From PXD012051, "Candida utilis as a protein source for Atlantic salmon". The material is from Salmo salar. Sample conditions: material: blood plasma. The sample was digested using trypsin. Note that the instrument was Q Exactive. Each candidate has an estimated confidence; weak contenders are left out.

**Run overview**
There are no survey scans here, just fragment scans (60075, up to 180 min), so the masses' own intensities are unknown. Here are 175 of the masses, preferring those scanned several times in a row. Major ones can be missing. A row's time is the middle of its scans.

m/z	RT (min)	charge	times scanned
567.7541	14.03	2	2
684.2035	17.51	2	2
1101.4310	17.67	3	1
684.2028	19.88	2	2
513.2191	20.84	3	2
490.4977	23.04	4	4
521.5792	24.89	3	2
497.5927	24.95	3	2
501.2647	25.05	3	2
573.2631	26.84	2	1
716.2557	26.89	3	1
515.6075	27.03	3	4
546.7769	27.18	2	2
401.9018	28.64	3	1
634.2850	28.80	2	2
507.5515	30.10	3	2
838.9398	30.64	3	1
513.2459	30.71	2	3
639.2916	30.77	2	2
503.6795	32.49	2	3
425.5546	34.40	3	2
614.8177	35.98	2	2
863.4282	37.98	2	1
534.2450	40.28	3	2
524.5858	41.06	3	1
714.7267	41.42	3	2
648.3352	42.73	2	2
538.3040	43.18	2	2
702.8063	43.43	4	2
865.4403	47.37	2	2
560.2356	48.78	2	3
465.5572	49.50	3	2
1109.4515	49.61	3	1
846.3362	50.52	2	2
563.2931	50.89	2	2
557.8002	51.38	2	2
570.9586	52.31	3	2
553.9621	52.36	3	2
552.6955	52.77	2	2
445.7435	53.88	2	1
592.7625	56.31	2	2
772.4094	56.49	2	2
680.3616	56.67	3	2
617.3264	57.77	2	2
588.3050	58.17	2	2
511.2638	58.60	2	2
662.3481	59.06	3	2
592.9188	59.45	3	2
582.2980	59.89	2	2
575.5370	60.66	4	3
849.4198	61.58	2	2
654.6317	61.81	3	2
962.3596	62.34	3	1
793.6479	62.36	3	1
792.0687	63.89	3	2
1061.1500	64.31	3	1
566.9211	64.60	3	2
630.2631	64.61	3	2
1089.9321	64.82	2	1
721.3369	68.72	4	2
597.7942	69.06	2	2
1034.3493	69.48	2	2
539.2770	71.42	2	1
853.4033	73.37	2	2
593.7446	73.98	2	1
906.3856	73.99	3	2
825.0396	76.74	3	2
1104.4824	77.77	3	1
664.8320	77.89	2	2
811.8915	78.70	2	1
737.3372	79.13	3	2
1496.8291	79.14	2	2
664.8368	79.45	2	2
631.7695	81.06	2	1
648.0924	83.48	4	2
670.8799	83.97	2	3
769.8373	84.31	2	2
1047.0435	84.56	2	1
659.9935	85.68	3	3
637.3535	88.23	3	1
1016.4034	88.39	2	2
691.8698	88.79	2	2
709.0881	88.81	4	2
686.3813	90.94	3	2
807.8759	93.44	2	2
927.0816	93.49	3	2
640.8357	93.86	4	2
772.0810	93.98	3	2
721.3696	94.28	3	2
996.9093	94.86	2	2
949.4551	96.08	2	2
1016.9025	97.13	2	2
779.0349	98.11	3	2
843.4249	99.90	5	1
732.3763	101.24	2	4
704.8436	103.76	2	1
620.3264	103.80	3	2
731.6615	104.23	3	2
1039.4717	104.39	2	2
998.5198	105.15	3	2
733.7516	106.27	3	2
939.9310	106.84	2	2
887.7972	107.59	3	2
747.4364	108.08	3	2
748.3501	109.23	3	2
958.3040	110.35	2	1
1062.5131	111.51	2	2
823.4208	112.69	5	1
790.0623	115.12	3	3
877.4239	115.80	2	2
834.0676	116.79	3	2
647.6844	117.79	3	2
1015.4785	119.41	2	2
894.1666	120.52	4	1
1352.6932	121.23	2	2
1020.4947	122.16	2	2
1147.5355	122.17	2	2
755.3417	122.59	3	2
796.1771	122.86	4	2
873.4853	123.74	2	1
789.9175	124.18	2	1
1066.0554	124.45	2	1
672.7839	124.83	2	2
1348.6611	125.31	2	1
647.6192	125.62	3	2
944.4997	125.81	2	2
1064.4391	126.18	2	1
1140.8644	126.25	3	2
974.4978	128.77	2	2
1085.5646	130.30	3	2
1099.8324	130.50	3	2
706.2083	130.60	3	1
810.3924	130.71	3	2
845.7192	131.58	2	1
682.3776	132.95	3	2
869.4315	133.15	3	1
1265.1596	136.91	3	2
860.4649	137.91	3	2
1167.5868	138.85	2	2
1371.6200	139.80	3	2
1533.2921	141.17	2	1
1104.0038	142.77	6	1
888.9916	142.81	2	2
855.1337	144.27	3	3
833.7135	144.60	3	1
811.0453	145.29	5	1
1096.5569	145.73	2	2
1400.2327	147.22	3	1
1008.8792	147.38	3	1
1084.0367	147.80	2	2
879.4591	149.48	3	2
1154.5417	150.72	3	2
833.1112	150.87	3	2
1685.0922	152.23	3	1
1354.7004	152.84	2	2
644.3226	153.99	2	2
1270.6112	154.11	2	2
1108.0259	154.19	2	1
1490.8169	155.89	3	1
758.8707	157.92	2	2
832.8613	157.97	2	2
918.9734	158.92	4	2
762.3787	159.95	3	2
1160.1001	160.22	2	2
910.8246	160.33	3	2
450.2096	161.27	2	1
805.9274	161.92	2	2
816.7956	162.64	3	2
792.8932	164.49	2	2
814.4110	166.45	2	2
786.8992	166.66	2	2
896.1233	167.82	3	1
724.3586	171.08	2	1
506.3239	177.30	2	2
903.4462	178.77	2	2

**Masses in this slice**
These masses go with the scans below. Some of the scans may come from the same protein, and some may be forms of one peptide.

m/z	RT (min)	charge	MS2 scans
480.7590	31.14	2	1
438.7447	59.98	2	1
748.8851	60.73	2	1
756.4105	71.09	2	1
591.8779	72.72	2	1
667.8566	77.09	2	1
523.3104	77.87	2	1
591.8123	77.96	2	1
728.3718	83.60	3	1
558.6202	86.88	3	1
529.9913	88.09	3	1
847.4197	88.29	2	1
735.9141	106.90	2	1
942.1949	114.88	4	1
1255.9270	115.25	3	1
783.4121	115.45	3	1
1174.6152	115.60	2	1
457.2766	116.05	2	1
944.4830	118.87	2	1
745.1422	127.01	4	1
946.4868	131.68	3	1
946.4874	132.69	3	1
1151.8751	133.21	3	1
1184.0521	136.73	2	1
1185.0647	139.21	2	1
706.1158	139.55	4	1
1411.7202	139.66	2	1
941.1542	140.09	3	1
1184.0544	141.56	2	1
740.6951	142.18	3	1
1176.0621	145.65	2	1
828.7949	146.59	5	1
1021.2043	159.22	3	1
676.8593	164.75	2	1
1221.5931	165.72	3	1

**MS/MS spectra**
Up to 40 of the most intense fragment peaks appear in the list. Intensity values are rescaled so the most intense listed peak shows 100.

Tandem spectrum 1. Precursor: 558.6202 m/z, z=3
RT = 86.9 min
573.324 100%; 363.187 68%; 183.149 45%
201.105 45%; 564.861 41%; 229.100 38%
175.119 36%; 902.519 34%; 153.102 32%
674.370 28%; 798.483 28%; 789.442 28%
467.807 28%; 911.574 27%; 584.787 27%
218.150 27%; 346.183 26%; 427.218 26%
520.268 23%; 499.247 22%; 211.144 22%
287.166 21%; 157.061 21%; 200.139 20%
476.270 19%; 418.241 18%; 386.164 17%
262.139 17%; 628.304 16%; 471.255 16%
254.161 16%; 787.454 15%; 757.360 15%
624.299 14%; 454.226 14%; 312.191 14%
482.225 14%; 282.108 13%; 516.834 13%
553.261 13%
Sequences that fit: {"AAENIAAMDLTPITDK": "99%"}
From: Apolipoprotein B-100 (LOC106571178, A0A1S3M854)
What each peak is: y2 262.139 | y5^2+ 287.166 | int(LTP) 312.191 | y3 363.187 | b4 386.164 | int(DLTP) 427.218 | a5 471.255 | y4 476.270 | b5-NH3 482.225 | b5 499.247 | b6-NH3 553.261 | y5 573.324 | b7-NH3 624.299 | y6 674.370 | y7 787.454

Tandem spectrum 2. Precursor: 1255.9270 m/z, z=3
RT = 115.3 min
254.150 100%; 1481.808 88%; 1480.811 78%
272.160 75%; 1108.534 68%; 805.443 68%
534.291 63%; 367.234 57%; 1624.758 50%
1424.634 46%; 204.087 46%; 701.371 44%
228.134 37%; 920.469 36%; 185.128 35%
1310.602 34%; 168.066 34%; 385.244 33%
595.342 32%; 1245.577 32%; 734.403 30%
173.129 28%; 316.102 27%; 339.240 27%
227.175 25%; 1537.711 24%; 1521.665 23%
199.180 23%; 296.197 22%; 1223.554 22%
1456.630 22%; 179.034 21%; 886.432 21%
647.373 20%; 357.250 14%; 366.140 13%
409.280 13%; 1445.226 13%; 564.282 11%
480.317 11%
Sequences that fit: {"LASILNLEAMC[Carbamidomethyl]VEGSHDSTISLNSDGMDASITNTAK": "90%"}
From: Apolipoprotein B-100 (LOC106571178, A0A1S3M854)
What each peak is: b2 185.128 | int(IL-CO) 199.180 | int(IL) 227.175 | int(LN) 228.134 | b3-H2O 254.150 | b3 272.160 | a4 357.250 | b4-H2O 367.234 | b4 385.244 | b5-H2O 480.317 | y5 534.291 | b6-NH3 595.342 | y6 647.373 | y7 734.403 | y8 805.443 | y9 920.469 | y11 1108.534 | y12 1223.554 | y13 1310.602 | y14 1424.634 | y28^2+ 1456.630 | y15 1537.711 | y16 1624.758

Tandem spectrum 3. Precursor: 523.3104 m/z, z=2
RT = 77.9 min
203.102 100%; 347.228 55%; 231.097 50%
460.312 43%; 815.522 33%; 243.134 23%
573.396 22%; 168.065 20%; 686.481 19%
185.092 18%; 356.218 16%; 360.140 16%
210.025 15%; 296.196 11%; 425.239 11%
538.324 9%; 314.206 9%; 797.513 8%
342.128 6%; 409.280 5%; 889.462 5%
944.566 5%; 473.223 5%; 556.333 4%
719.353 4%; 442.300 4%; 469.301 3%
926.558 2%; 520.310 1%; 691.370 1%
Sequences that fit: {"TEELIISLK": "99%"}
From: Apolipoprotein B-100 (LOC106571178, A0A1S3M854)
What each peak is: a2 203.102 | b2 231.097 | int(EL) 243.134 | int(IIS-H2O) 296.196 | int(IIS) 314.206 | b3-H2O 342.128 | y3 347.228 | int(ELI) 356.218 | b3 360.140 | y4-H2O 442.300 | y4 460.312 | int(ELII) 469.301 | b4 473.223 | y5 573.396 | y6 686.481 | y7-H2O 797.513 | y7 815.522 | y8-H2O 926.558 | y8 944.566

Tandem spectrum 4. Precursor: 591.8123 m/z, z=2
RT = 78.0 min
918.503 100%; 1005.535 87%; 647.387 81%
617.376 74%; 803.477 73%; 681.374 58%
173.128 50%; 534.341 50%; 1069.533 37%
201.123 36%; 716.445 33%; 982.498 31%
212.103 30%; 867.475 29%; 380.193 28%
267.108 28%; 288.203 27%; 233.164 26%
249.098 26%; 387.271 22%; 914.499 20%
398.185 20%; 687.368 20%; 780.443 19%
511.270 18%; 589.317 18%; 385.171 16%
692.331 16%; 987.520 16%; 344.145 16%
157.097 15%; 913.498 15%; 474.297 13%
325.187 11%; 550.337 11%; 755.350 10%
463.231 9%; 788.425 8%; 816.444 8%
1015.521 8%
Sequences that fit: {"LSDSVM[Oxidation]FVLR": "99%"}
From: Apolipoprotein B-100 (LOC106571178, A0A1S3M854)
What each peak is: a2 173.128 | b2 201.123 | y2 288.203 | b4-H2O 385.171 | y3 387.271 | y4 534.341 | y5-CH4SO 617.376 | y5 681.374 | y6-CH4SO 716.445 | y6 780.443 | y7-CH4SO 803.477 | y7 867.475 | y8-CH4SO 918.503 | y8 982.498 | y9-CH4SO 1005.535 | y9 1069.533

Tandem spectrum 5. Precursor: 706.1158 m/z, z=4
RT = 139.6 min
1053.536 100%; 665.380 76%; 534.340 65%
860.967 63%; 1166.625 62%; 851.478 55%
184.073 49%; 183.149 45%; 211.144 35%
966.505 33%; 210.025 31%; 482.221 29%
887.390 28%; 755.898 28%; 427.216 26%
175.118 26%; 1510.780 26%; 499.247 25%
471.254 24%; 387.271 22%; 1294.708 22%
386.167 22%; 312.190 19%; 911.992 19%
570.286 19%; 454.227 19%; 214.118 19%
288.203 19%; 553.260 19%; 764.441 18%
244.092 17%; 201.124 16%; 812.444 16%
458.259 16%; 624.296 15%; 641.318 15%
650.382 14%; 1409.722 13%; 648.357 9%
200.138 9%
Compared with scan 1, this peptide measures about 1147.60 Da heavier. Shared peaks include scan 1's b4 and b5. Moved by the same mass, divided by the ion's charge: scan 1's y2 to 1409.722 (y12 here), y3 to 1510.780 (y13 here), y5^2+ to 860.967 (y15^2+ here).
Sequences that fit: {"AAENIAAMDLTPITDKLSDSVMFVLR": "99%"}
From: Apolipoprotein B-100 (LOC106571178, A0A1S3M854)
What each peak is: y1 175.118 | int(PI-CO) 183.149 | int(LS) 201.124 | int(PI) 211.144 | int(EN) 244.092 | y2 288.203 | int(LTP) 312.190 | b4 386.167 | y3 387.271 | int(DLTP) 427.216 | int(ITDK) 458.259 | a5 471.254 | b5-NH3 482.221 | b5 499.247 | y4 534.340 | b6-NH3 553.260 | b6 570.286 | b7-NH3 624.296 | b7 641.318 | y5-NH3 648.357 | y5 665.380 | y13^2+ 755.898 | y6 764.441 | y14^2+ 812.444 | y7 851.478 | y15^2+ 860.967 | b9 887.390 | y8 966.505 | y9 1053.536 | y10 1166.625 | y11 1294.708 | y12 1409.722 | y13 1510.780

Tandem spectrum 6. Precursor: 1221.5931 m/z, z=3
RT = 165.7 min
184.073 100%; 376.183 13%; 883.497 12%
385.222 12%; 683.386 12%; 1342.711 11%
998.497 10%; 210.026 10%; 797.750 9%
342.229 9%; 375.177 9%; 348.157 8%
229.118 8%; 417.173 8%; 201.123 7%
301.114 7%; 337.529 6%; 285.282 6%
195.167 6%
Sequences that fit: {"DLFAEMSIEQLN[Deamidated]ADIQSWIDSMIQSINAIHTK": "35%", "DLFAEMSIEQLNADIQ[Deamidated]SWIDSMIQSINAIHTK": "10%", "DLFAEMSIEQ[Deamidated]LNADIQSWIDSMIQSINAIHTK": "10%", "DLFAEMSIEQLNADIQSWIDSMIQSINAIHTK as its M+1 isotope": "5%"}
Deamidation and a 13C precursor both add about 1 Da.
From: Apolipoprotein B-100 (LOC106571178, A0A1S3M854), if the peptide is right
What each peak is under the best match: a2 201.123 | b2 229.118 | int(FAE) 348.157 | b3 376.183 | y3 385.222 | y6 683.386 | y8 883.497 | y12 1342.711

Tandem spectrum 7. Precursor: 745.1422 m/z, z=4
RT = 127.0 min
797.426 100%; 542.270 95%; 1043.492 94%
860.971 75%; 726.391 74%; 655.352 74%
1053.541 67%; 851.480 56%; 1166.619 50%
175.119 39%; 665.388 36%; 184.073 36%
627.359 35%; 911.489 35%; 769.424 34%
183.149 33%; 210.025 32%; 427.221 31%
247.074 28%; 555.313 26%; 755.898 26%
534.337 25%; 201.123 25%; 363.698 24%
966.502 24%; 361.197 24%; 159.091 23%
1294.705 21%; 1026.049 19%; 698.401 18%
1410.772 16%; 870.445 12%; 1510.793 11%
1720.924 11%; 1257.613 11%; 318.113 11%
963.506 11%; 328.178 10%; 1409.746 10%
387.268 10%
Relative to scan 5, this peptide measures about 156.11 Da heavier. Shared peaks include scan 5's y8, y9, y10, y11, y12, y13, y13^2+ and y15^2+. Shifted by that mass: that scan's b4 to 542.270 (b5 here), b5 to 655.352 (b6 here), b6 to 726.391 (b7 here), b7 to 797.426 (b8 here), b9 to 1043.492 (b10 here).
Sequences that fit: {"RAAENIAAMDLTPITDKLSDSVMFVLR": "99%"}
From: Apolipoprotein B-100 (LOC106571178, A0A1S3M854)
What each peak is: y1 175.119 | int(LS) 201.123 | int(MD) 247.074 | int(AMD) 318.113 | b6^2+ 328.178 | b7^2+ 363.698 | y3 387.268 | int(DLTP) 427.221 | y4 534.337 | b5 542.270 | int(PITDK) 555.313 | a6 627.359 | b6 655.352 | y5 665.388 | b7 726.391 | y13^2+ 755.898 | b8 797.426 | y7 851.480 | y15^2+ 860.971 | y16^2+ 911.489 | y8 966.502 | b10 1043.492 | y9 1053.541 | y10 1166.619 | b12 1257.613 | y11 1294.705 | y12 1409.746 | y13 1510.793 | y15 1720.924

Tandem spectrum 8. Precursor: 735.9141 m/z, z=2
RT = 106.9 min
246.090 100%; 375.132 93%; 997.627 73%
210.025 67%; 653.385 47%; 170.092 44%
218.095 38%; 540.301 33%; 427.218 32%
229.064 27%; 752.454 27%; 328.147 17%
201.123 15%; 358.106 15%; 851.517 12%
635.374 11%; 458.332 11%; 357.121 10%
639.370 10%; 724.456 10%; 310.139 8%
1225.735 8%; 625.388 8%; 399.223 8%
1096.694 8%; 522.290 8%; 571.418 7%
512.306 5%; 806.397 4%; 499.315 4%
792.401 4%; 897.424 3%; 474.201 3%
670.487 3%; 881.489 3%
Sequences that fit: {"NMEVPTEVLLVVK": "99%"}
From: Apolipoprotein B-100 (LOC106571178, A0A1S3M854)
What each peak is: a2 218.095 | b2-NH3 229.064 | b2 246.090 | int(PTE-H2O) 310.139 | int(PTE) 328.147 | b3-H2O 357.121 | b3-NH3 358.106 | b3 375.132 | int(EVPT) 427.218 | y4 458.332 | b4 474.201 | y9^2+ 499.315 | int(PTEVL) 540.301 | y5 571.418 | int(PTEVLL) 653.385 | y6 670.487 | y9 997.627 | y10 1096.694 | y11 1225.735

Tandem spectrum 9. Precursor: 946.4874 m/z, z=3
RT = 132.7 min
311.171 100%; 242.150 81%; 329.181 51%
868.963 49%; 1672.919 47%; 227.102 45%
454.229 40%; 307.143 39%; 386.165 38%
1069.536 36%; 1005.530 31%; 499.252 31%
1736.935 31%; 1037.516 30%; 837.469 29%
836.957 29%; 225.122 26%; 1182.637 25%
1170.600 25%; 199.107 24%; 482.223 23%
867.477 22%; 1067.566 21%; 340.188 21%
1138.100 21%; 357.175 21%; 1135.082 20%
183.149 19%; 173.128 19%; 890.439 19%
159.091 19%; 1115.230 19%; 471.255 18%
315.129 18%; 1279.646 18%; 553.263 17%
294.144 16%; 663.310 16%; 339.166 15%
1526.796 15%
Compared with scan 5, the neutral mass is about 16.01 Da heavier. Shared peaks include scan 5's b4 and b5. Moved by the same mass, divided by the ion's charge: scan 5's y7 to 867.477, y9 to 1069.536, y10 to 1182.637, y13 to 1526.796, y15^2+ to 868.963.
Sequences that fit: {"AAENIAAMDLTPITDKLSDSVM[Oxidation]FVLR": "90%"}
From: Apolipoprotein B-100 (LOC106571178, A0A1S3M854)
What each peak is: int(AEN) 315.129 | int(ENI-H2O) 339.166 | int(ENI) 357.175 | b4 386.165 | a5 471.255 | b5-NH3 482.223 | b5 499.252 | b6-NH3 553.263 | y7 867.477 | y15^2+ 868.963 | y9 1069.536 | y10 1182.637 | y13 1526.796 | y15 1736.935

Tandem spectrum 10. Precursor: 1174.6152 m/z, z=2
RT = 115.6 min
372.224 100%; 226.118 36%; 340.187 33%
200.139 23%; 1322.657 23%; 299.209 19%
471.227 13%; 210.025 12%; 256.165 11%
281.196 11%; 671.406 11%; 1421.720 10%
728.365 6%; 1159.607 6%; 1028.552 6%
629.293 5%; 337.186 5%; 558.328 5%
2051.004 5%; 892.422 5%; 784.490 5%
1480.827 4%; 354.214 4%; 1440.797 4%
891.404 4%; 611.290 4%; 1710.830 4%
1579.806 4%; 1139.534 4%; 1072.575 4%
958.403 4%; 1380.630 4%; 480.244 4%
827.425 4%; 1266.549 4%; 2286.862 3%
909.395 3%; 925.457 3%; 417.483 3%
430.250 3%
Sequences that fit: {"AKVPEIMSAVYMEDILSVPQK": "99%"}
From: Apolipoprotein B-100 (LOC106571178, A0A1S3M854)
What each peak is: b2 200.139 | int(PQ) 226.118 | b3-H2O 281.196 | b3 299.209 | int(PEI) 340.187 | y3-H2O 354.214 | y3 372.224 | int(PEIM) 471.227 | y5 558.328 | int(PEIMSA) 629.293 | y6 671.406 | y7 784.490 | y9 1028.552 | y10 1159.607 | y11 1322.657 | y12 1421.720 | y14 1579.806 | y15 1710.830

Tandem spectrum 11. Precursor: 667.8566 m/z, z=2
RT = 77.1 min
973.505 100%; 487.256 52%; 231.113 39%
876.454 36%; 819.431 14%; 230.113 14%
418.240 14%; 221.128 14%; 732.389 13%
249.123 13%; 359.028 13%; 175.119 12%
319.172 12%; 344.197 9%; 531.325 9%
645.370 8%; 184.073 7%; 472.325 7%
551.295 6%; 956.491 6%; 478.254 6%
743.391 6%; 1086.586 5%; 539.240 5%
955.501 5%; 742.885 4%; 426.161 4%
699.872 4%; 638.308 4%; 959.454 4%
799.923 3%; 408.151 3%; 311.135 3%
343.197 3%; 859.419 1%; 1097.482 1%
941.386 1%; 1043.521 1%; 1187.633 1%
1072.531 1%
Sequences that fit: {"FTLPGSSNLVSGR": "99%"}
From: Apolipoprotein B-100 (LOC106571178, A0A1S3M854)
What each peak is: y1 175.119 | a2 221.128 | b2-H2O 231.113 | b2 249.123 | y3 319.172 | b3-H2O 344.197 | y4 418.240 | y10-H2O^2+ 478.254 | y10^2+ 487.256 | y5 531.325 | y6 645.370 | y8 819.431 | y9-NH3 859.419 | y9 876.454 | y10-H2O 955.501 | y10 973.505 | y11 1086.586 | y12 1187.633

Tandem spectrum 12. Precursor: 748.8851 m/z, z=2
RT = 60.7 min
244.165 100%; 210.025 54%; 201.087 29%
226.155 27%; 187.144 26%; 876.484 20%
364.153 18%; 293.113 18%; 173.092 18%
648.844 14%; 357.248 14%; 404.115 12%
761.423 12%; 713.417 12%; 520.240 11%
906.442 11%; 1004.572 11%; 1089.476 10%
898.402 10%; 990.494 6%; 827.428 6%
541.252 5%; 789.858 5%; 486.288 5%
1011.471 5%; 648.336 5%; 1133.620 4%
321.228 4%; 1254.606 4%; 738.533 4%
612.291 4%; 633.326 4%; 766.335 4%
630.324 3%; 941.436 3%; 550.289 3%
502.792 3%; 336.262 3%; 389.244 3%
Sequences that fit: {"AEYEKYNIELPK": "99%"}
From: Apolipoprotein B-100 (LOC106571178, A0A1S3M854)
What each peak is: a2 173.092 | b2 201.087 | y2-H2O 226.155 | y2 244.165 | int(EY) 293.113 | y3 357.248 | b3 364.153 | y4 486.288 | y8^2+ 502.792 | int(YNIE) 520.240 | y10^2+ 648.844 | y6 713.417 | b6-H2O 766.335 | y7 876.484 | b7 898.402 | y8 1004.572 | b8 1011.471 | y9 1133.620

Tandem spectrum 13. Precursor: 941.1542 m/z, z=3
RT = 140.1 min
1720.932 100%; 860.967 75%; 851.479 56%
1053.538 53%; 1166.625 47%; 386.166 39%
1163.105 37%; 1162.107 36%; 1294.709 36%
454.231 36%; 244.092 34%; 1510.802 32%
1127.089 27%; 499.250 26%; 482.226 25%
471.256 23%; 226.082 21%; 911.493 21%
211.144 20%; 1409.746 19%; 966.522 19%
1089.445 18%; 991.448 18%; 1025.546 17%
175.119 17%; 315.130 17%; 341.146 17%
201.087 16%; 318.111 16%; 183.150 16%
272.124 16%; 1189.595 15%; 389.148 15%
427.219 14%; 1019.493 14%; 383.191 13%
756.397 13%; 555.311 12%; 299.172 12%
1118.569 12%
Same neutral mass as scan 5, at another charge. Recurring here: scan 5's y1, y7, y9, y10, y11, y12, y13 and y15^2+.
Sequences that fit: {"AAENIAAMDLTPITDKLSDSVMFVLR": "99%"}
From: Apolipoprotein B-100 (LOC106571178, A0A1S3M854)
What each peak is: y1 175.119 | int(PI-CO) 183.150 | int(AE) 201.087 | int(PI) 211.144 | int(EN-H2O) 226.082 | int(EN) 244.092 | b3 272.124 | int(NIA) 299.172 | int(AEN) 315.130 | int(AMD) 318.111 | b4 386.166 | int(AAMD) 389.148 | int(DLTP) 427.219 | a5 471.256 | b5-NH3 482.226 | b5 499.250 | int(PITDK) 555.311 | y7 851.479 | y15^2+ 860.967 | y16^2+ 911.493 | y18^2+ 1025.546 | y9 1053.538 | y21^2+ 1162.107 | y10 1166.625 | y11 1294.709 | y12 1409.746 | y13 1510.802 | y15 1720.932

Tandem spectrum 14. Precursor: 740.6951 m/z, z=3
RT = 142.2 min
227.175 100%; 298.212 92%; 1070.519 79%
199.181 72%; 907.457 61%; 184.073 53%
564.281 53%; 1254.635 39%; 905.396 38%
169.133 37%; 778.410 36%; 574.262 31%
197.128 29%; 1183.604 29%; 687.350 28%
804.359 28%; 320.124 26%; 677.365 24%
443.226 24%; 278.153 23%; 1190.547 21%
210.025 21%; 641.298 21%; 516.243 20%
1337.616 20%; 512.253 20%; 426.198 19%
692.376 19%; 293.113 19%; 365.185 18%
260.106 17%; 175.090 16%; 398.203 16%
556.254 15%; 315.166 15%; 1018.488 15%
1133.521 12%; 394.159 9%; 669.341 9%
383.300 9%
Sequences that fit: {"QSNIMIPVFGDLTYEFSMK": "99%"}
From: Apolipoprotein B-100 (LOC106571178, A0A1S3M854)
What each peak is: y2 278.153 | int(SNI) 315.166 | int(FGD) 320.124 | y3 365.185 | int(TYE) 394.159 | b4-NH3 426.198 | b4 443.226 | y4 512.253 | int(PVFGD) 516.243 | b5-H2O 556.254 | b5 574.262 | y5 641.298 | b6-H2O 669.341 | b6 687.350 | y6 804.359 | y7 905.396 | y8 1018.488 | b10-NH3 1070.519 | y9 1133.521 | y10 1190.547 | y11 1337.616

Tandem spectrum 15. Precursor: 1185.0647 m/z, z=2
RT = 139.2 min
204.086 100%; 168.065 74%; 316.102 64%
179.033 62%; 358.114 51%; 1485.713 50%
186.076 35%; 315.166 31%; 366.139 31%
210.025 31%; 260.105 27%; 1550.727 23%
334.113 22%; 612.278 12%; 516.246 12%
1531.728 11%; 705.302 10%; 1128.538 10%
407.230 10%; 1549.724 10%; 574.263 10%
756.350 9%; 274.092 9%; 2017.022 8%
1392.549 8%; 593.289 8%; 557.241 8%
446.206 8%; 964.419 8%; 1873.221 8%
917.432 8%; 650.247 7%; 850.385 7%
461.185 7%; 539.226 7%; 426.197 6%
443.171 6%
Sequences that fit: {"MQSNIMIPVFGDLTYEFSM[Oxidation]K as its M+2 isotope": "85%"}
From: Apolipoprotein B-100 (LOC106571178, A0A1S3M854)
What each peak is: b2 260.105 | b4-H2O 443.171 | b5-NH3 557.241 | b5 574.263 | y5-CH4SO 593.289 | b6 705.302 | y6-CH4SO 756.350 | y13-CH4SO 1485.713 | y13 1549.724 | y13 13C 1550.727

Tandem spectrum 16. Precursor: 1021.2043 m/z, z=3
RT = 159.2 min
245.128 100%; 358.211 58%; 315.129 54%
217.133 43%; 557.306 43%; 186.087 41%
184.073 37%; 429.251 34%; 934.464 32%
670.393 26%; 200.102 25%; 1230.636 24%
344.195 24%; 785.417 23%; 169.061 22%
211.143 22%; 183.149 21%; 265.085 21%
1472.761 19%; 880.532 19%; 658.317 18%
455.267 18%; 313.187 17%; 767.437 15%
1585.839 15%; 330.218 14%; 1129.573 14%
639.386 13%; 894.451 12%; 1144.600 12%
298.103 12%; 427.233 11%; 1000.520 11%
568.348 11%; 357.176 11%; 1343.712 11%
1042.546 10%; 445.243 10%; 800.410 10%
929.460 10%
Sequences that fit: not identified

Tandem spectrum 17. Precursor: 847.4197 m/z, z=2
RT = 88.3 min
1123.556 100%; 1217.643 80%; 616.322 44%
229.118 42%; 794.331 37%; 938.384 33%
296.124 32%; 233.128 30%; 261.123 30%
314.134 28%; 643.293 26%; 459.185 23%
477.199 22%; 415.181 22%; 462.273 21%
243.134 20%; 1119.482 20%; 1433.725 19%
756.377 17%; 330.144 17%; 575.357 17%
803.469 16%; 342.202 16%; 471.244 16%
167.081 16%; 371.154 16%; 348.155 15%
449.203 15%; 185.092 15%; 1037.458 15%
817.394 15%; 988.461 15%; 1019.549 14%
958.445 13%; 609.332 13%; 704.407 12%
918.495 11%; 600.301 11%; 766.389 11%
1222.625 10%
Sequences that fit: {"YPSEPTTDVEIMALK": "99%"}
From: Apolipoprotein B-100 (LOC106571178, A0A1S3M854)
What each peak is: a2 233.128 | b2 261.123 | int(PSE-H2O) 296.124 | int(PSE) 314.134 | b3-H2O 330.144 | int(VEI) 342.202 | b3 348.155 | int(SEPT) 415.181 | a4 449.203 | b4-H2O 459.185 | y4 462.273 | b4 477.199 | y5 575.357 | int(PTTDVE) 643.293 | y7 803.469 | y8 918.495 | y9 1019.549 | b10 1119.482 | y11 1217.643 | y13 1433.725

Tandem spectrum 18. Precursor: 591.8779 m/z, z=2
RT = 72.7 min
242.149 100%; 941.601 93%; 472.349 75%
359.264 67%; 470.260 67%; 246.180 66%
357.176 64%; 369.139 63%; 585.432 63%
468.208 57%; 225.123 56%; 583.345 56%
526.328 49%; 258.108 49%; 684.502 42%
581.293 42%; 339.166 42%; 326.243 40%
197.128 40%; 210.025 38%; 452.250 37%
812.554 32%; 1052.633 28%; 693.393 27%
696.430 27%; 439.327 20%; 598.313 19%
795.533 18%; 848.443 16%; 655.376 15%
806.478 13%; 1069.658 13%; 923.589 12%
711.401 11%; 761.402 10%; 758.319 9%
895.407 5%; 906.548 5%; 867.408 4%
Sequences that fit: {"IQEQVIIIVK": "99%"}
From: Apolipoprotein B-100 (LOC106571178, A0A1S3M854)
What each peak is: b2-NH3 225.123 | b2 242.149 | y2 246.180 | int(QE) 258.108 | int(VII) 326.243 | int(EQV-H2O) 339.166 | int(EQV) 357.176 | y3 359.264 | int(VIII) 439.327 | int(EQVI) 470.260 | y4 472.349 | y9-H2O^2+ 526.328 | b5-NH3 581.293 | y5 585.432 | b5 598.313 | y6 684.502 | b6-H2O 693.393 | b6 711.401 | y7-NH3 795.533 | b7-H2O 806.478 | y7 812.554 | y8-H2O 923.589 | y8 941.601 | y9-NH3 1052.633 | y9 1069.658

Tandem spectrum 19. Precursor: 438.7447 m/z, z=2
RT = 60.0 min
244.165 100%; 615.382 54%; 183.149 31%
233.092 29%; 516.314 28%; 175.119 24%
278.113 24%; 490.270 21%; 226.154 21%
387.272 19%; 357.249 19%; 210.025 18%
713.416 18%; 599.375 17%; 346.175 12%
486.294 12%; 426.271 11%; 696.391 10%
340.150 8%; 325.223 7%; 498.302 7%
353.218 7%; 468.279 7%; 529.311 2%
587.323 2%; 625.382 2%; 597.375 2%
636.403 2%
Compared with scan 12, the neutral mass is about 620.28 Da lighter. Shared peaks include scan 12's y2, y3, y4 and y6. Moved by the same mass: scan 12's b7 to 278.113 (b2 here).
Sequences that fit: {"YNIELPK": "99%"}
From: Apolipoprotein B-100 (LOC106571178, A0A1S3M854)
What each peak is: y2-H2O 226.154 | y2 244.165 | b2 278.113 | y3 357.249 | y4-H2O 468.279 | y4 486.294 | y5 599.375 | y6-NH3 696.391 | y6 713.416

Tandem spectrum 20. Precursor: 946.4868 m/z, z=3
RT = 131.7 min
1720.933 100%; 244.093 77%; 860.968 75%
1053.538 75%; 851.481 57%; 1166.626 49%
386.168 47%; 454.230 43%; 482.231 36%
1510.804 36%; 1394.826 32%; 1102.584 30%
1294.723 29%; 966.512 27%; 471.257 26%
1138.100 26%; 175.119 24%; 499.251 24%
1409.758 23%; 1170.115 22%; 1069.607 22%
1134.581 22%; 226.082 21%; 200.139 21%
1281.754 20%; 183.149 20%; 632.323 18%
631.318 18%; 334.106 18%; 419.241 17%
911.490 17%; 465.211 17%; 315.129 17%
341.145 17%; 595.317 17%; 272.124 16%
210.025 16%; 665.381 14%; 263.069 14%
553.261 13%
Relative to scan 13, the neutral mass is about 16.00 Da heavier. Recurring here: scan 13's y9, y10, y11, y12, y13, y15, y15^2+ and y16^2+. Moved by the same mass, divided by the ion's charge: that scan's y21^2+ to 1170.115.
Sequences that fit: {"AAENIAAM[Oxidation]DLTPITDKLSDSVMFVLR": "99%"}
From: Apolipoprotein B-100 (LOC106571178, A0A1S3M854)
What each peak is: y1 175.119 | int(EN-H2O) 226.082 | int(EN) 244.093 | int(M[Oxidation]D) 263.069 | b3 272.124 | int(AEN) 315.129 | int(AM[Oxidation]D) 334.106 | b4 386.168 | a5 471.257 | b5-NH3 482.231 | b5 499.251 | b6-NH3 553.261 | y5 665.381 | y7 851.481 | y15^2+ 860.968 | y16^2+ 911.490 | y8 966.512 | y9 1053.538 | y20-CH4SO^2+ 1102.584 | y20^2+ 1134.581 | y21-CH4SO^2+ 1138.100 | y10 1166.626 | y21^2+ 1170.115 | y11 1294.723 | y12 1409.758 | y13 1510.804 | y15 1720.933

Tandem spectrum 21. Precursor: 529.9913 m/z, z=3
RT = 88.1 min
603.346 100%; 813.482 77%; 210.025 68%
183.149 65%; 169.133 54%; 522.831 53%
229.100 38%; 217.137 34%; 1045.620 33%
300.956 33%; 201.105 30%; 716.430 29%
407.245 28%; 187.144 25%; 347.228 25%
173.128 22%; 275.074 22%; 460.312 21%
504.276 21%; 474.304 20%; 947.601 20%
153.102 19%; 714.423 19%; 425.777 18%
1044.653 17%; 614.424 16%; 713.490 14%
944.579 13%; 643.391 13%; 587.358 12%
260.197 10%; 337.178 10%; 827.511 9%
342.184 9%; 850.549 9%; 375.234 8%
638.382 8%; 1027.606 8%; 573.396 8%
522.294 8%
Against scan 3, the neutral mass is about 542.35 Da heavier. The peaks in common include that scan's y3, y4 and y5.
Sequences that fit: {"LTVTKTEELIISLK": "90%"}
From: Apolipoprotein B-100 (LOC106571178, A0A1S3M854)
What each peak is: a2 187.144 | y2 260.197 | y3 347.228 | y4 460.312 | y5 573.396 | y10^2+ 587.358 | y9-H2O 1027.606 | y9 1045.620
Probably co-isolated: SNPMLPPHVVLAIAK [z=3] - y6 614.424 | y7 713.490 | y8 850.549 | y9 947.601 | y10 1044.653

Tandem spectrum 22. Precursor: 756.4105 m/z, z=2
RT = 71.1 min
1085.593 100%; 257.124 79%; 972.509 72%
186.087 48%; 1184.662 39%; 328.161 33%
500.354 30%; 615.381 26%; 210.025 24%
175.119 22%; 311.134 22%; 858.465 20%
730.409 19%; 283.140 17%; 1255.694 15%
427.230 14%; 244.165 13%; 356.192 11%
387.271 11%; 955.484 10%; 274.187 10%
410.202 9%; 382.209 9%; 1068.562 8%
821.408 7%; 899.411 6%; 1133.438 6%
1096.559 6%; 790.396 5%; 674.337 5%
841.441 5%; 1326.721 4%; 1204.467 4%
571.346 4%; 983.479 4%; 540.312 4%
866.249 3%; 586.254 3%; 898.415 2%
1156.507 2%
Sequences that fit: {"ANAAVLNQDDIIVR": "99%"}
From: Apolipoprotein B-100 (LOC106571178, A0A1S3M854)
What each peak is: y1 175.119 | b2 186.087 | b3 257.124 | y2 274.187 | b4-NH3 311.134 | b4 328.161 | int(LNQ) 356.192 | y3 387.271 | b5-NH3 410.202 | b5 427.230 | y4 500.354 | b6 540.312 | y5 615.381 | y6 730.409 | y7-NH3 841.441 | y7 858.465 | y8-NH3 955.484 | y8 972.509 | y9-NH3 1068.562 | y9 1085.593 | y10 1184.662 | y11 1255.694

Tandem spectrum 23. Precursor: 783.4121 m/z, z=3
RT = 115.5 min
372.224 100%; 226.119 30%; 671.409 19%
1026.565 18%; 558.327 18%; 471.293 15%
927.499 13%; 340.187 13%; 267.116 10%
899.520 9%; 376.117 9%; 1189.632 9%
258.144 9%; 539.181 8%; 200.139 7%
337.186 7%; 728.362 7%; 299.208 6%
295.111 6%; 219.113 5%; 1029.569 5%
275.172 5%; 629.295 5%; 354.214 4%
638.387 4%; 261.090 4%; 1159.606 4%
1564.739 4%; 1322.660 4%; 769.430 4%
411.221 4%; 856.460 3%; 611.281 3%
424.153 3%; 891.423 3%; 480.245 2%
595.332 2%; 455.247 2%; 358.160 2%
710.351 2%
The same neutral mass as scan 10, at another charge and at about the same time. The peaks in common include scan 10's b2, b3, y3, y5, y6, y10 and y11.
Sequences that fit: {"AKVPEIMSAVYMEDILSVPQK": "99%"}
From: Apolipoprotein B-100 (LOC106571178, A0A1S3M854)
What each peak is: b2 200.139 | int(PQ) 226.119 | y2-NH3 258.144 | int(ME) 261.090 | int(YM-CO) 267.116 | y2 275.172 | int(YM) 295.111 | b3 299.208 | int(PEI) 340.187 | y3-H2O 354.214 | int(EDI) 358.160 | y3 372.224 | int(MED) 376.117 | int(YME) 424.153 | b9-H2O^2+ 455.247 | y4 471.293 | int(YMED) 539.181 | y5 558.327 | int(PEIMSA) 629.295 | b6 638.387 | y6 671.409 | b7 769.430 | b8 856.460 | y8 899.520 | b9 927.499 | b10 1026.565 | y10 1159.606 | b11 1189.632 | y11 1322.660 | b14 1564.739

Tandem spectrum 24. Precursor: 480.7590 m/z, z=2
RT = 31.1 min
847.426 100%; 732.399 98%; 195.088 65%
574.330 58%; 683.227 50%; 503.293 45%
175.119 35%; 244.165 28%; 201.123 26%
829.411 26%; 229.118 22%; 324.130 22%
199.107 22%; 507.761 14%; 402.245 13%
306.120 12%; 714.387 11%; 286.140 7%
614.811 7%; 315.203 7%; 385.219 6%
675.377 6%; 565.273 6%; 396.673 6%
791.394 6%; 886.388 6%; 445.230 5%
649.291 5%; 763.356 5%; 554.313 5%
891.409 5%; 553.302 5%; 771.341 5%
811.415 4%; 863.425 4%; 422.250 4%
Sequences that fit: {"IDGTATLNR": "99%"}
From: Apolipoprotein B-100 (LOC106571178, A0A1S3M854)
What each peak is: y1 175.119 | a2 201.123 | b2 229.118 | b3 286.140 | y3-NH3 385.219 | y3 402.245 | y4 503.293 | y5 574.330 | y6 675.377 | y7-H2O 714.387 | y7 732.399 | y8-H2O 829.411 | y8 847.426

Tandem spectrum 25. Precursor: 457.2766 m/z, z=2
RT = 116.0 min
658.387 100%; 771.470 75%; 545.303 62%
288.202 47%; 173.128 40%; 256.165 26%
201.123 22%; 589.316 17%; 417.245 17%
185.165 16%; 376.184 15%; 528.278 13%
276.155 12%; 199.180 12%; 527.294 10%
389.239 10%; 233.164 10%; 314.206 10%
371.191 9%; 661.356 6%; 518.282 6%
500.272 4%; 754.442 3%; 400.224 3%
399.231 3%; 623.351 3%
Sequences that fit: {"AALLEQIR": "90%", "AALLQEIR": "10%"}
The order of two neighbouring residues is in doubt.
From: Apolipoprotein B-100 (LOC106571178, A0A1S3M854)
What each peak is under the best match: b3 256.165 | y2 288.202 | int(LEQ) 371.191 | y3-NH3 399.231 | y4-H2O 527.294 | y4-NH3 528.278 | y4 545.303 | y5 658.387 | y6-NH3 754.442 | y6 771.470

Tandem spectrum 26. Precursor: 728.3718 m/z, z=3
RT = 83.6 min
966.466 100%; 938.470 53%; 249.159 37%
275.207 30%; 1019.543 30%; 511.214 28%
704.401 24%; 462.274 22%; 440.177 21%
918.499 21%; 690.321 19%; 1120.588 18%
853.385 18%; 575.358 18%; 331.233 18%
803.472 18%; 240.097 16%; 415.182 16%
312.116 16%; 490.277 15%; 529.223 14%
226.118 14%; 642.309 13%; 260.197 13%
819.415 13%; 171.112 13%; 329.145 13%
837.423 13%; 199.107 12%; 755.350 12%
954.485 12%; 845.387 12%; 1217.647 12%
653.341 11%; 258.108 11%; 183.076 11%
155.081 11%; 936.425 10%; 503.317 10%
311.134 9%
Compared with scan 17, the neutral mass is about 489.27 Da heavier. The peaks in common include scan 17's y4, y5, y7, y8, y9 and y11. Moved by the same mass: that scan's b3 to 837.423 (b7 here), b4 to 966.466 (b8 here).
Sequences that fit: {"LYGRYPSEPTTDVEIMALK": "99%"}
From: Apolipoprotein B-100 (LOC106571178, A0A1S3M854)
What each peak is: int(PT-CO) 171.112 | int(PT) 199.107 | a2 249.159 | y2 260.197 | y3 331.233 | int(SEPT) 415.182 | y4 462.274 | b4 490.277 | y5 575.358 | b5 653.341 | y6 704.401 | y7 803.472 | b7-H2O 819.415 | b7 837.423 | y8 918.499 | a8 938.470 | b8 966.466 | y9 1019.543 | y10 1120.588 | y11 1217.647

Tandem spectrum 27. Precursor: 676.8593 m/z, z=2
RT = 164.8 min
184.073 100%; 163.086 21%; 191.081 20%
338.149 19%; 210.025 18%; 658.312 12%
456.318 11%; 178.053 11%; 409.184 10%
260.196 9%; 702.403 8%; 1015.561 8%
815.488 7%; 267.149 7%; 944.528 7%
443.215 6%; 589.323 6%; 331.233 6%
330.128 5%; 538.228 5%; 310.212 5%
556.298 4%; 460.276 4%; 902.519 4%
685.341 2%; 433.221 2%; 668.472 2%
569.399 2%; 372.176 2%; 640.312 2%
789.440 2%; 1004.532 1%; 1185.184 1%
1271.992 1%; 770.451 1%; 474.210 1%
Sequences that fit: {"[Carbamyl]-FFAELIEEAIK": "90%"}
From: Apolipoprotein B-100 (LOC106571178, A0A1S3M854)
What each peak is: a1 163.086 | b1 191.081 | y2 260.196 | int(EEA) 330.128 | y3 331.233 | b2 338.149 | int(IEE) 372.176 | b3 409.184 | int(IEEA) 443.215 | y4 460.276 | b4 538.228 | y5 589.323 | y6 702.403 | y7 815.488 | y8 944.528 | y9 1015.561

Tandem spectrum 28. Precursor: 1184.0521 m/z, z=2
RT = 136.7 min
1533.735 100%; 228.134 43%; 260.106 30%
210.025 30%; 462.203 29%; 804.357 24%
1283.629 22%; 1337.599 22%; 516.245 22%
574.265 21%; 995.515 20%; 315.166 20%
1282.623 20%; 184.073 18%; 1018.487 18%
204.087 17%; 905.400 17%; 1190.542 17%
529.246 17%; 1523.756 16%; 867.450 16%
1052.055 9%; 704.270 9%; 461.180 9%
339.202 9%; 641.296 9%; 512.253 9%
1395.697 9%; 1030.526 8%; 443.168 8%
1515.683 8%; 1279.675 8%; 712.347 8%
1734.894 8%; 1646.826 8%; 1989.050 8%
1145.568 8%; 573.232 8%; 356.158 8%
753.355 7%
Against scan 14, this peptide measures about 147.03 Da heavier. Recurring here: scan 14's y4, y5, y6, y7, y8, y10 and y11.
Sequences that fit: {"MQSNIM[Oxidation]IPVFGDLTYEFSMK": "99%"}
From: Apolipoprotein B-100 (LOC106571178, A0A1S3M854)
What each peak is: int(NI) 228.134 | b2 260.106 | int(SNI) 315.166 | b4-H2O 443.168 | b4 461.180 | int(SNIM[Oxidation]) 462.203 | y4 512.253 | int(PVFGD) 516.245 | b5 574.265 | y5 641.296 | b6-NH3 704.270 | y6 804.357 | y7 905.400 | y8 1018.487 | y10 1190.542 | y11 1337.599 | y13 1533.735 | y14 1646.826

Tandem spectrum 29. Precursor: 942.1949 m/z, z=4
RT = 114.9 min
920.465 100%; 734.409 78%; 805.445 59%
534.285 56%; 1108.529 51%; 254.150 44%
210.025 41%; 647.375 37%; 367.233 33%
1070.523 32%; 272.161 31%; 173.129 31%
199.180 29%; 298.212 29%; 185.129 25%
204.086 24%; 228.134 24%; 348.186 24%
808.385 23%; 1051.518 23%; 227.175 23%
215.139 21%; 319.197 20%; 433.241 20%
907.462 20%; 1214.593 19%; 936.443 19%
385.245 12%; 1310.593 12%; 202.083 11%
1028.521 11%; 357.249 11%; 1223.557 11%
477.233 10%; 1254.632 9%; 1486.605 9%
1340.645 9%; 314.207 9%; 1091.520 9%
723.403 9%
Same neutral mass as scan 2, in a different charge state and at about the same time. The peaks in common include scan 2's y5, y6, y7, y8, y9, y11, y12 and y13.
Sequences that fit: {"LASILNLEAMC[Carbamidomethyl]VEGSHDSTISLNSDGMDASITNTAK": "90%"}
From: Apolipoprotein B-100 (LOC106571178, A0A1S3M854)
What each peak is: b2 185.129 | int(IL-CO) 199.180 | int(NS) 202.083 | int(TI) 215.139 | int(IL) 227.175 | int(LN) 228.134 | b3-H2O 254.150 | b3 272.161 | int(SIL) 314.207 | y3 319.197 | a4 357.249 | b4-H2O 367.233 | b4 385.245 | y4 433.241 | y5 534.285 | y6 647.375 | y7 734.409 | y8 805.445 | y9 920.465 | y10 1051.518 | y11-NH3 1091.520 | y11 1108.529 | y12 1223.557 | y13 1310.593

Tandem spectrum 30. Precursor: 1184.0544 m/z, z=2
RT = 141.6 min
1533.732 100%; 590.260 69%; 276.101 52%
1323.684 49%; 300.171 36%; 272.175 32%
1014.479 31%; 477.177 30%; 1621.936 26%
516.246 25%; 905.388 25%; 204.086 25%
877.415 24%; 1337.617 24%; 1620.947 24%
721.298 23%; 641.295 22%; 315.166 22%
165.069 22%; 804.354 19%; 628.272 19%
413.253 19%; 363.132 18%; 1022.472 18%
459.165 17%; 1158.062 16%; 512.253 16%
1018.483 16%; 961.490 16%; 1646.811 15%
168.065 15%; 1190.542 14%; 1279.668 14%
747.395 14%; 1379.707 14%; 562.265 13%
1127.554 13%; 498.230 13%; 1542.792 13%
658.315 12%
The same precursor as scan 28, but 5 min later. A modification may sit on another residue here, which would move the fragments between the two sites. Recurring here: scan 28's y4, y5, y6, y8, y10, y11, y13 and y14.
Sequences that fit: {"M[Oxidation]QSNIMIPVFGDLTYEFSMK": "99%"}
From: Apolipoprotein B-100 (LOC106571178, A0A1S3M854)
What each peak is: b2 276.101 | int(SNI) 315.166 | b3 363.132 | b4-H2O 459.165 | b4 477.177 | y4 512.253 | int(PVFGD) 516.246 | a5 562.265 | b5 590.260 | y5 641.295 | b6 721.298 | y6 804.354 | y8 1018.483 | y10 1190.542 | y11 1337.617 | y13 1533.732 | y14 1646.811

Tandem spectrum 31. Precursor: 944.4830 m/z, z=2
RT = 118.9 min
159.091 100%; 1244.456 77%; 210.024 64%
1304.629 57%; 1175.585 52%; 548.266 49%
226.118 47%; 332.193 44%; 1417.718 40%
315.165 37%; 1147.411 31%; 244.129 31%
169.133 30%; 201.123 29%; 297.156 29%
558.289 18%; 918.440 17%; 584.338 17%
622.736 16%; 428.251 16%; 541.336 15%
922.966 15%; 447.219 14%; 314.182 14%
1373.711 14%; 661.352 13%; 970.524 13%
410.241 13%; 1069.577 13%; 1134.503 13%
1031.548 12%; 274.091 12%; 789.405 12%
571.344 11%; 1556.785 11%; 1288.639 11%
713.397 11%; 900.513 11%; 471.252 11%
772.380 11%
Sequences that fit: {"[Carbamyl]-IADKLEGSIEQITDQGK": "75%"}
From: Apolipoprotein B-100 (LOC106571178, A0A1S3M854), if the peptide is right
What each peak is: int(SI) 201.123 | int(DK) 244.129 | y3-H2O 314.182 | a3 315.165 | y3 332.193 | int(ADKL) 428.251 | y4 447.219 | b4 471.252 | y5 548.266 | b5 584.338 | y6 661.352 | b6 713.397 | y7-NH3 772.380 | y7 789.405 | y8 918.440 | b9 970.524 | y9 1031.548 | y11 1175.585 | y12 1304.629 | y13 1417.718 | b14 1556.785

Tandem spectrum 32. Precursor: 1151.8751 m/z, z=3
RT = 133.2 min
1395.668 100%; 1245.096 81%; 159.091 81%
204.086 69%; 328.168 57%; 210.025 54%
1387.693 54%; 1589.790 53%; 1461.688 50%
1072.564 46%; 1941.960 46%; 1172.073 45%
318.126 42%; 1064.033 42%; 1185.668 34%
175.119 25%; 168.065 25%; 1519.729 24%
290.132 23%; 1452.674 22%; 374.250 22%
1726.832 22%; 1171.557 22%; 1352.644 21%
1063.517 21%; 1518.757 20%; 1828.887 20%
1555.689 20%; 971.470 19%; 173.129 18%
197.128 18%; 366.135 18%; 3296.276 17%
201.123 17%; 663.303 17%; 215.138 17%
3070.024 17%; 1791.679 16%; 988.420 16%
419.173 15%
Sequences that fit: {"LTMWMSDVFSEAIS[Formyl]THAMSDIAQQIEEAKR": "30%"}
From: Apolipoprotein B-100 (LOC106571178, A0A1S3M854), if the peptide is right
What each peak is: imm(W) 159.091 | y1 175.119 | b2-H2O 197.128 | b2 215.138 | int(MW-CO) 290.132 | int(MW) 318.126 | b3-H2O 328.168 | y3 374.250 | int(TMW) 419.173 | b5 663.303 | y19^2+ 1064.033 | y9 1072.564 | y21^2+ 1172.073 | y10 1185.668 | y24^2+ 1352.644 | y12 1387.693 | y26-H2O^2+ 1452.674 | y26^2+ 1461.688 | y13 1518.757 | y14 1589.790 | y15 1726.832

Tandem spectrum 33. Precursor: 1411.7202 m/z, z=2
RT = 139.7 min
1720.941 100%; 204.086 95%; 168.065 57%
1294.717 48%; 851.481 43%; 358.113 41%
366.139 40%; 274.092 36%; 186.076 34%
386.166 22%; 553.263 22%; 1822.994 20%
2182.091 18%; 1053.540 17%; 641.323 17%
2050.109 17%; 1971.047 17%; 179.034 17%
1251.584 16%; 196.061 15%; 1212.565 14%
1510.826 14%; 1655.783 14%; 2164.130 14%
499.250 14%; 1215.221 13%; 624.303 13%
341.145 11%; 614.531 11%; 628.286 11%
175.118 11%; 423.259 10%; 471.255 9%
Sequences that fit: {"AAENIAAMDLTPITDKLSDSVMFVLR as its M+1 isotope": "90%"}
From: Apolipoprotein B-100 (LOC106571178, A0A1S3M854)
What each peak is: y1 175.118 | b4 386.166 | a5 471.255 | b5 499.250 | b6-NH3 553.263 | b7-NH3 624.303 | b7 641.323 | y7 851.481 | y9 1053.540 | y11 1294.717 | y15 1720.941

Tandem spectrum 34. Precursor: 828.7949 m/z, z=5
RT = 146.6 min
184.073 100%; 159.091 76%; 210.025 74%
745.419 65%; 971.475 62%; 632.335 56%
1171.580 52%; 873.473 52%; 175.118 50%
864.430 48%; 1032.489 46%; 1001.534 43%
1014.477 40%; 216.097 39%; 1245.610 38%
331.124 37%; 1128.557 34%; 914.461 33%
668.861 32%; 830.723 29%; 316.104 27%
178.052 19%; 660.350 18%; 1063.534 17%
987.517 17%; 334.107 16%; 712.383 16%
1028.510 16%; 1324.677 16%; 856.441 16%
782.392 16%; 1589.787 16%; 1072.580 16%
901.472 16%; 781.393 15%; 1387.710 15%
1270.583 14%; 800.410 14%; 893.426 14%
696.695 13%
Sequences that fit: {"SQDVEKLTMWMSDVFSEAIS[Formyl]THAMSDIAQQIEEAKR": "35%"}
From: Apolipoprotein B-100 (LOC106571178, A0A1S3M854), if the peptide is right
What each peak is: imm(W) 159.091 | y1 175.118 | b2 216.097 | b3 331.124 | int(MSD) 334.107 | y5 632.335 | y6 745.419 | b7-H2O 782.392 | b7 800.410 | y22^3+ 830.723 | y7-NH3 856.441 | y7 873.473 | b8 901.472 | y16^2+ 914.461 | y8 1001.534 | b9-H2O 1014.477 | y18^2+ 1028.510 | b9 1032.489 | y9 1072.580 | y20^2+ 1128.557 | y22^2+ 1245.610 | y12 1387.710 | y14 1589.787

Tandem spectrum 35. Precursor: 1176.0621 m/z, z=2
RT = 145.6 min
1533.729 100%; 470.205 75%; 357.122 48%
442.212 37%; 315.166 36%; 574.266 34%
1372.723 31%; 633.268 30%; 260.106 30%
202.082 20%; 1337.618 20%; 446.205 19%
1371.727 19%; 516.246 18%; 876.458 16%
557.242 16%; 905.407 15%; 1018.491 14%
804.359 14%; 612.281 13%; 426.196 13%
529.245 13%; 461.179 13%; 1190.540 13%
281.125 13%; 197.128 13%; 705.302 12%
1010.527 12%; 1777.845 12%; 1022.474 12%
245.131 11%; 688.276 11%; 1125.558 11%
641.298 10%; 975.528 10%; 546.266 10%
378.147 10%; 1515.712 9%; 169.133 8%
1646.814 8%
Against scan 28, this peptide measures about 15.98 Da lighter. Shared peaks include scan 28's y5, y6, y7, y8, y10, y11, y13 and y14.
Sequences that fit: {"MQSNIMIPVFGDLTYEFSMK": "99%"}
From: Apolipoprotein B-100 (LOC106571178, A0A1S3M854)
What each peak is: b2 260.106 | int(SNI) 315.166 | int(SNIM) 446.205 | b4 461.179 | int(PVFGD) 516.246 | b5-NH3 557.242 | b5 574.266 | y5 641.298 | b6-NH3 688.276 | b6 705.302 | y6 804.359 | y7 905.407 | y8 1018.491 | y10 1190.540 | y11 1337.618 | y13-H2O 1515.712 | y13 1533.729 | y14 1646.814 | y15 1777.845

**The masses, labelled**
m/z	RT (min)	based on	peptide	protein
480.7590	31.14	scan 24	IDGTATLNR	Apolipoprotein B-100 (A0A1S3M854)
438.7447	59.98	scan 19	YNIELPK	Apolipoprotein B-100 (A0A1S3M854)
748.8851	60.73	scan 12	AEYEKYNIELPK	Apolipoprotein B-100 (A0A1S3M854)
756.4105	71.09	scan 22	ANAAVLNQDDIIVR	Apolipoprotein B-100 (A0A1S3M854)
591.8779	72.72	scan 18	IQEQVIIIVK	Apolipoprotein B-100 (A0A1S3M854)
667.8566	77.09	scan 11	FTLPGSSNLVSGR	Apolipoprotein B-100 (A0A1S3M854)
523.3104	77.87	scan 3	TEELIISLK	Apolipoprotein B-100 (A0A1S3M854)
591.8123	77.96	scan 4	LSDSVM[Oxidation]FVLR	Apolipoprotein B-100 (A0A1S3M854)
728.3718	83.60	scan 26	LYGRYPSEPTTDVEIMALK	Apolipoprotein B-100 (A0A1S3M854)
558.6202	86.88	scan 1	AAENIAAMDLTPITDK	Apolipoprotein B-100 (A0A1S3M854)
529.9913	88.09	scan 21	LTVTKTEELIISLK	Apolipoprotein B-100 (A0A1S3M854)
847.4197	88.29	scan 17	YPSEPTTDVEIMALK	Apolipoprotein B-100 (A0A1S3M854)
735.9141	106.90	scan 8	NMEVPTEVLLVVK	Apolipoprotein B-100 (A0A1S3M854)
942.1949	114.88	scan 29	LASILNLEAMC[Carbamidomethyl]VEGSHDSTISLNSDGMDASITNTAK	Apolipoprotein B-100 (A0A1S3M854)
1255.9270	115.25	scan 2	LASILNLEAMC[Carbamidomethyl]VEGSHDSTISLNSDGMDASITNTAK	Apolipoprotein B-100 (A0A1S3M854)
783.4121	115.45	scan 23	AKVPEIMSAVYMEDILSVPQK	Apolipoprotein B-100 (A0A1S3M854)
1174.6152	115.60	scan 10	AKVPEIMSAVYMEDILSVPQK	Apolipoprotein B-100 (A0A1S3M854)
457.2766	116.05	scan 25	AALLEQIR	Apolipoprotein B-100 (A0A1S3M854)
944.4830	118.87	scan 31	[Carbamyl]-IADKLEGSIEQITDQGK (uncertain)	Apolipoprotein B-100 (A0A1S3M854), if the peptide is right
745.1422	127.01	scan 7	RAAENIAAMDLTPITDKLSDSVMFVLR	Apolipoprotein B-100 (A0A1S3M854)
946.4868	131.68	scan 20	AAENIAAM[Oxidation]DLTPITDKLSDSVMFVLR	Apolipoprotein B-100 (A0A1S3M854)
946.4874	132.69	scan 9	AAENIAAMDLTPITDKLSDSVM[Oxidation]FVLR	Apolipoprotein B-100 (A0A1S3M854)
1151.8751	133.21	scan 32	LTMWMSDVFSEAIS[Formyl]THAMSDIAQQIEEAKR (only a guess)	Apolipoprotein B-100 (A0A1S3M854), if the peptide is right
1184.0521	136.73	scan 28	MQSNIM[Oxidation]IPVFGDLTYEFSMK	Apolipoprotein B-100 (A0A1S3M854)
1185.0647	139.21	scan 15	MQSNIMIPVFGDLTYEFSM[Oxidation]K as its M+2 isotope	Apolipoprotein B-100 (A0A1S3M854)
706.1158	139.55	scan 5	AAENIAAMDLTPITDKLSDSVMFVLR	Apolipoprotein B-100 (A0A1S3M854)
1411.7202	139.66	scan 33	AAENIAAMDLTPITDKLSDSVMFVLR as its M+1 isotope	Apolipoprotein B-100 (A0A1S3M854)
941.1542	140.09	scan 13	AAENIAAMDLTPITDKLSDSVMFVLR	Apolipoprotein B-100 (A0A1S3M854)
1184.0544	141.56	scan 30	M[Oxidation]QSNIMIPVFGDLTYEFSMK	Apolipoprotein B-100 (A0A1S3M854)
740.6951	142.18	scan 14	QSNIMIPVFGDLTYEFSMK	Apolipoprotein B-100 (A0A1S3M854)
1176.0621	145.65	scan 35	MQSNIMIPVFGDLTYEFSMK	Apolipoprotein B-100 (A0A1S3M854)
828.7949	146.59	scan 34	SQDVEKLTMWMSDVFSEAIS[Formyl]THAMSDIAQQIEEAKR (only a guess)	Apolipoprotein B-100 (A0A1S3M854), if the peptide is right
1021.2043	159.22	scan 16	unknown	-
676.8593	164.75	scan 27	[Carbamyl]-FFAELIEEAIK	Apolipoprotein B-100 (A0A1S3M854)
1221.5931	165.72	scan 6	DLFAEMSIEQLN[Deamidated]ADIQSWIDSMIQSINAIHTK (only a guess)	Apolipoprotein B-100 (A0A1S3M854), if the peptide is right

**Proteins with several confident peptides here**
- Scans 1, 2, 3, 4, 5, 7, 8, 9, 10, 11, 12, 13, 14, 15, 17, 18, 19, 20, 21, 22, 23, 24, 25, 26, 27, 28, 29, 30, 33 and 35: 21 peptides of Apolipoprotein B-100 (LOC106571178, A0A1S3M854). These scans cover residues 2725-2736, 2789-2808, 2816-2829, 2845-2853, 2859-2894, 2945-2963, 2979-3012, 3034-3060, 3103-3113, 3124-3131, 3135-3147, 3160-3169 and 3189-3202 of its 3313 residues. Scans 6, 31, 32 and 34 may belong here too.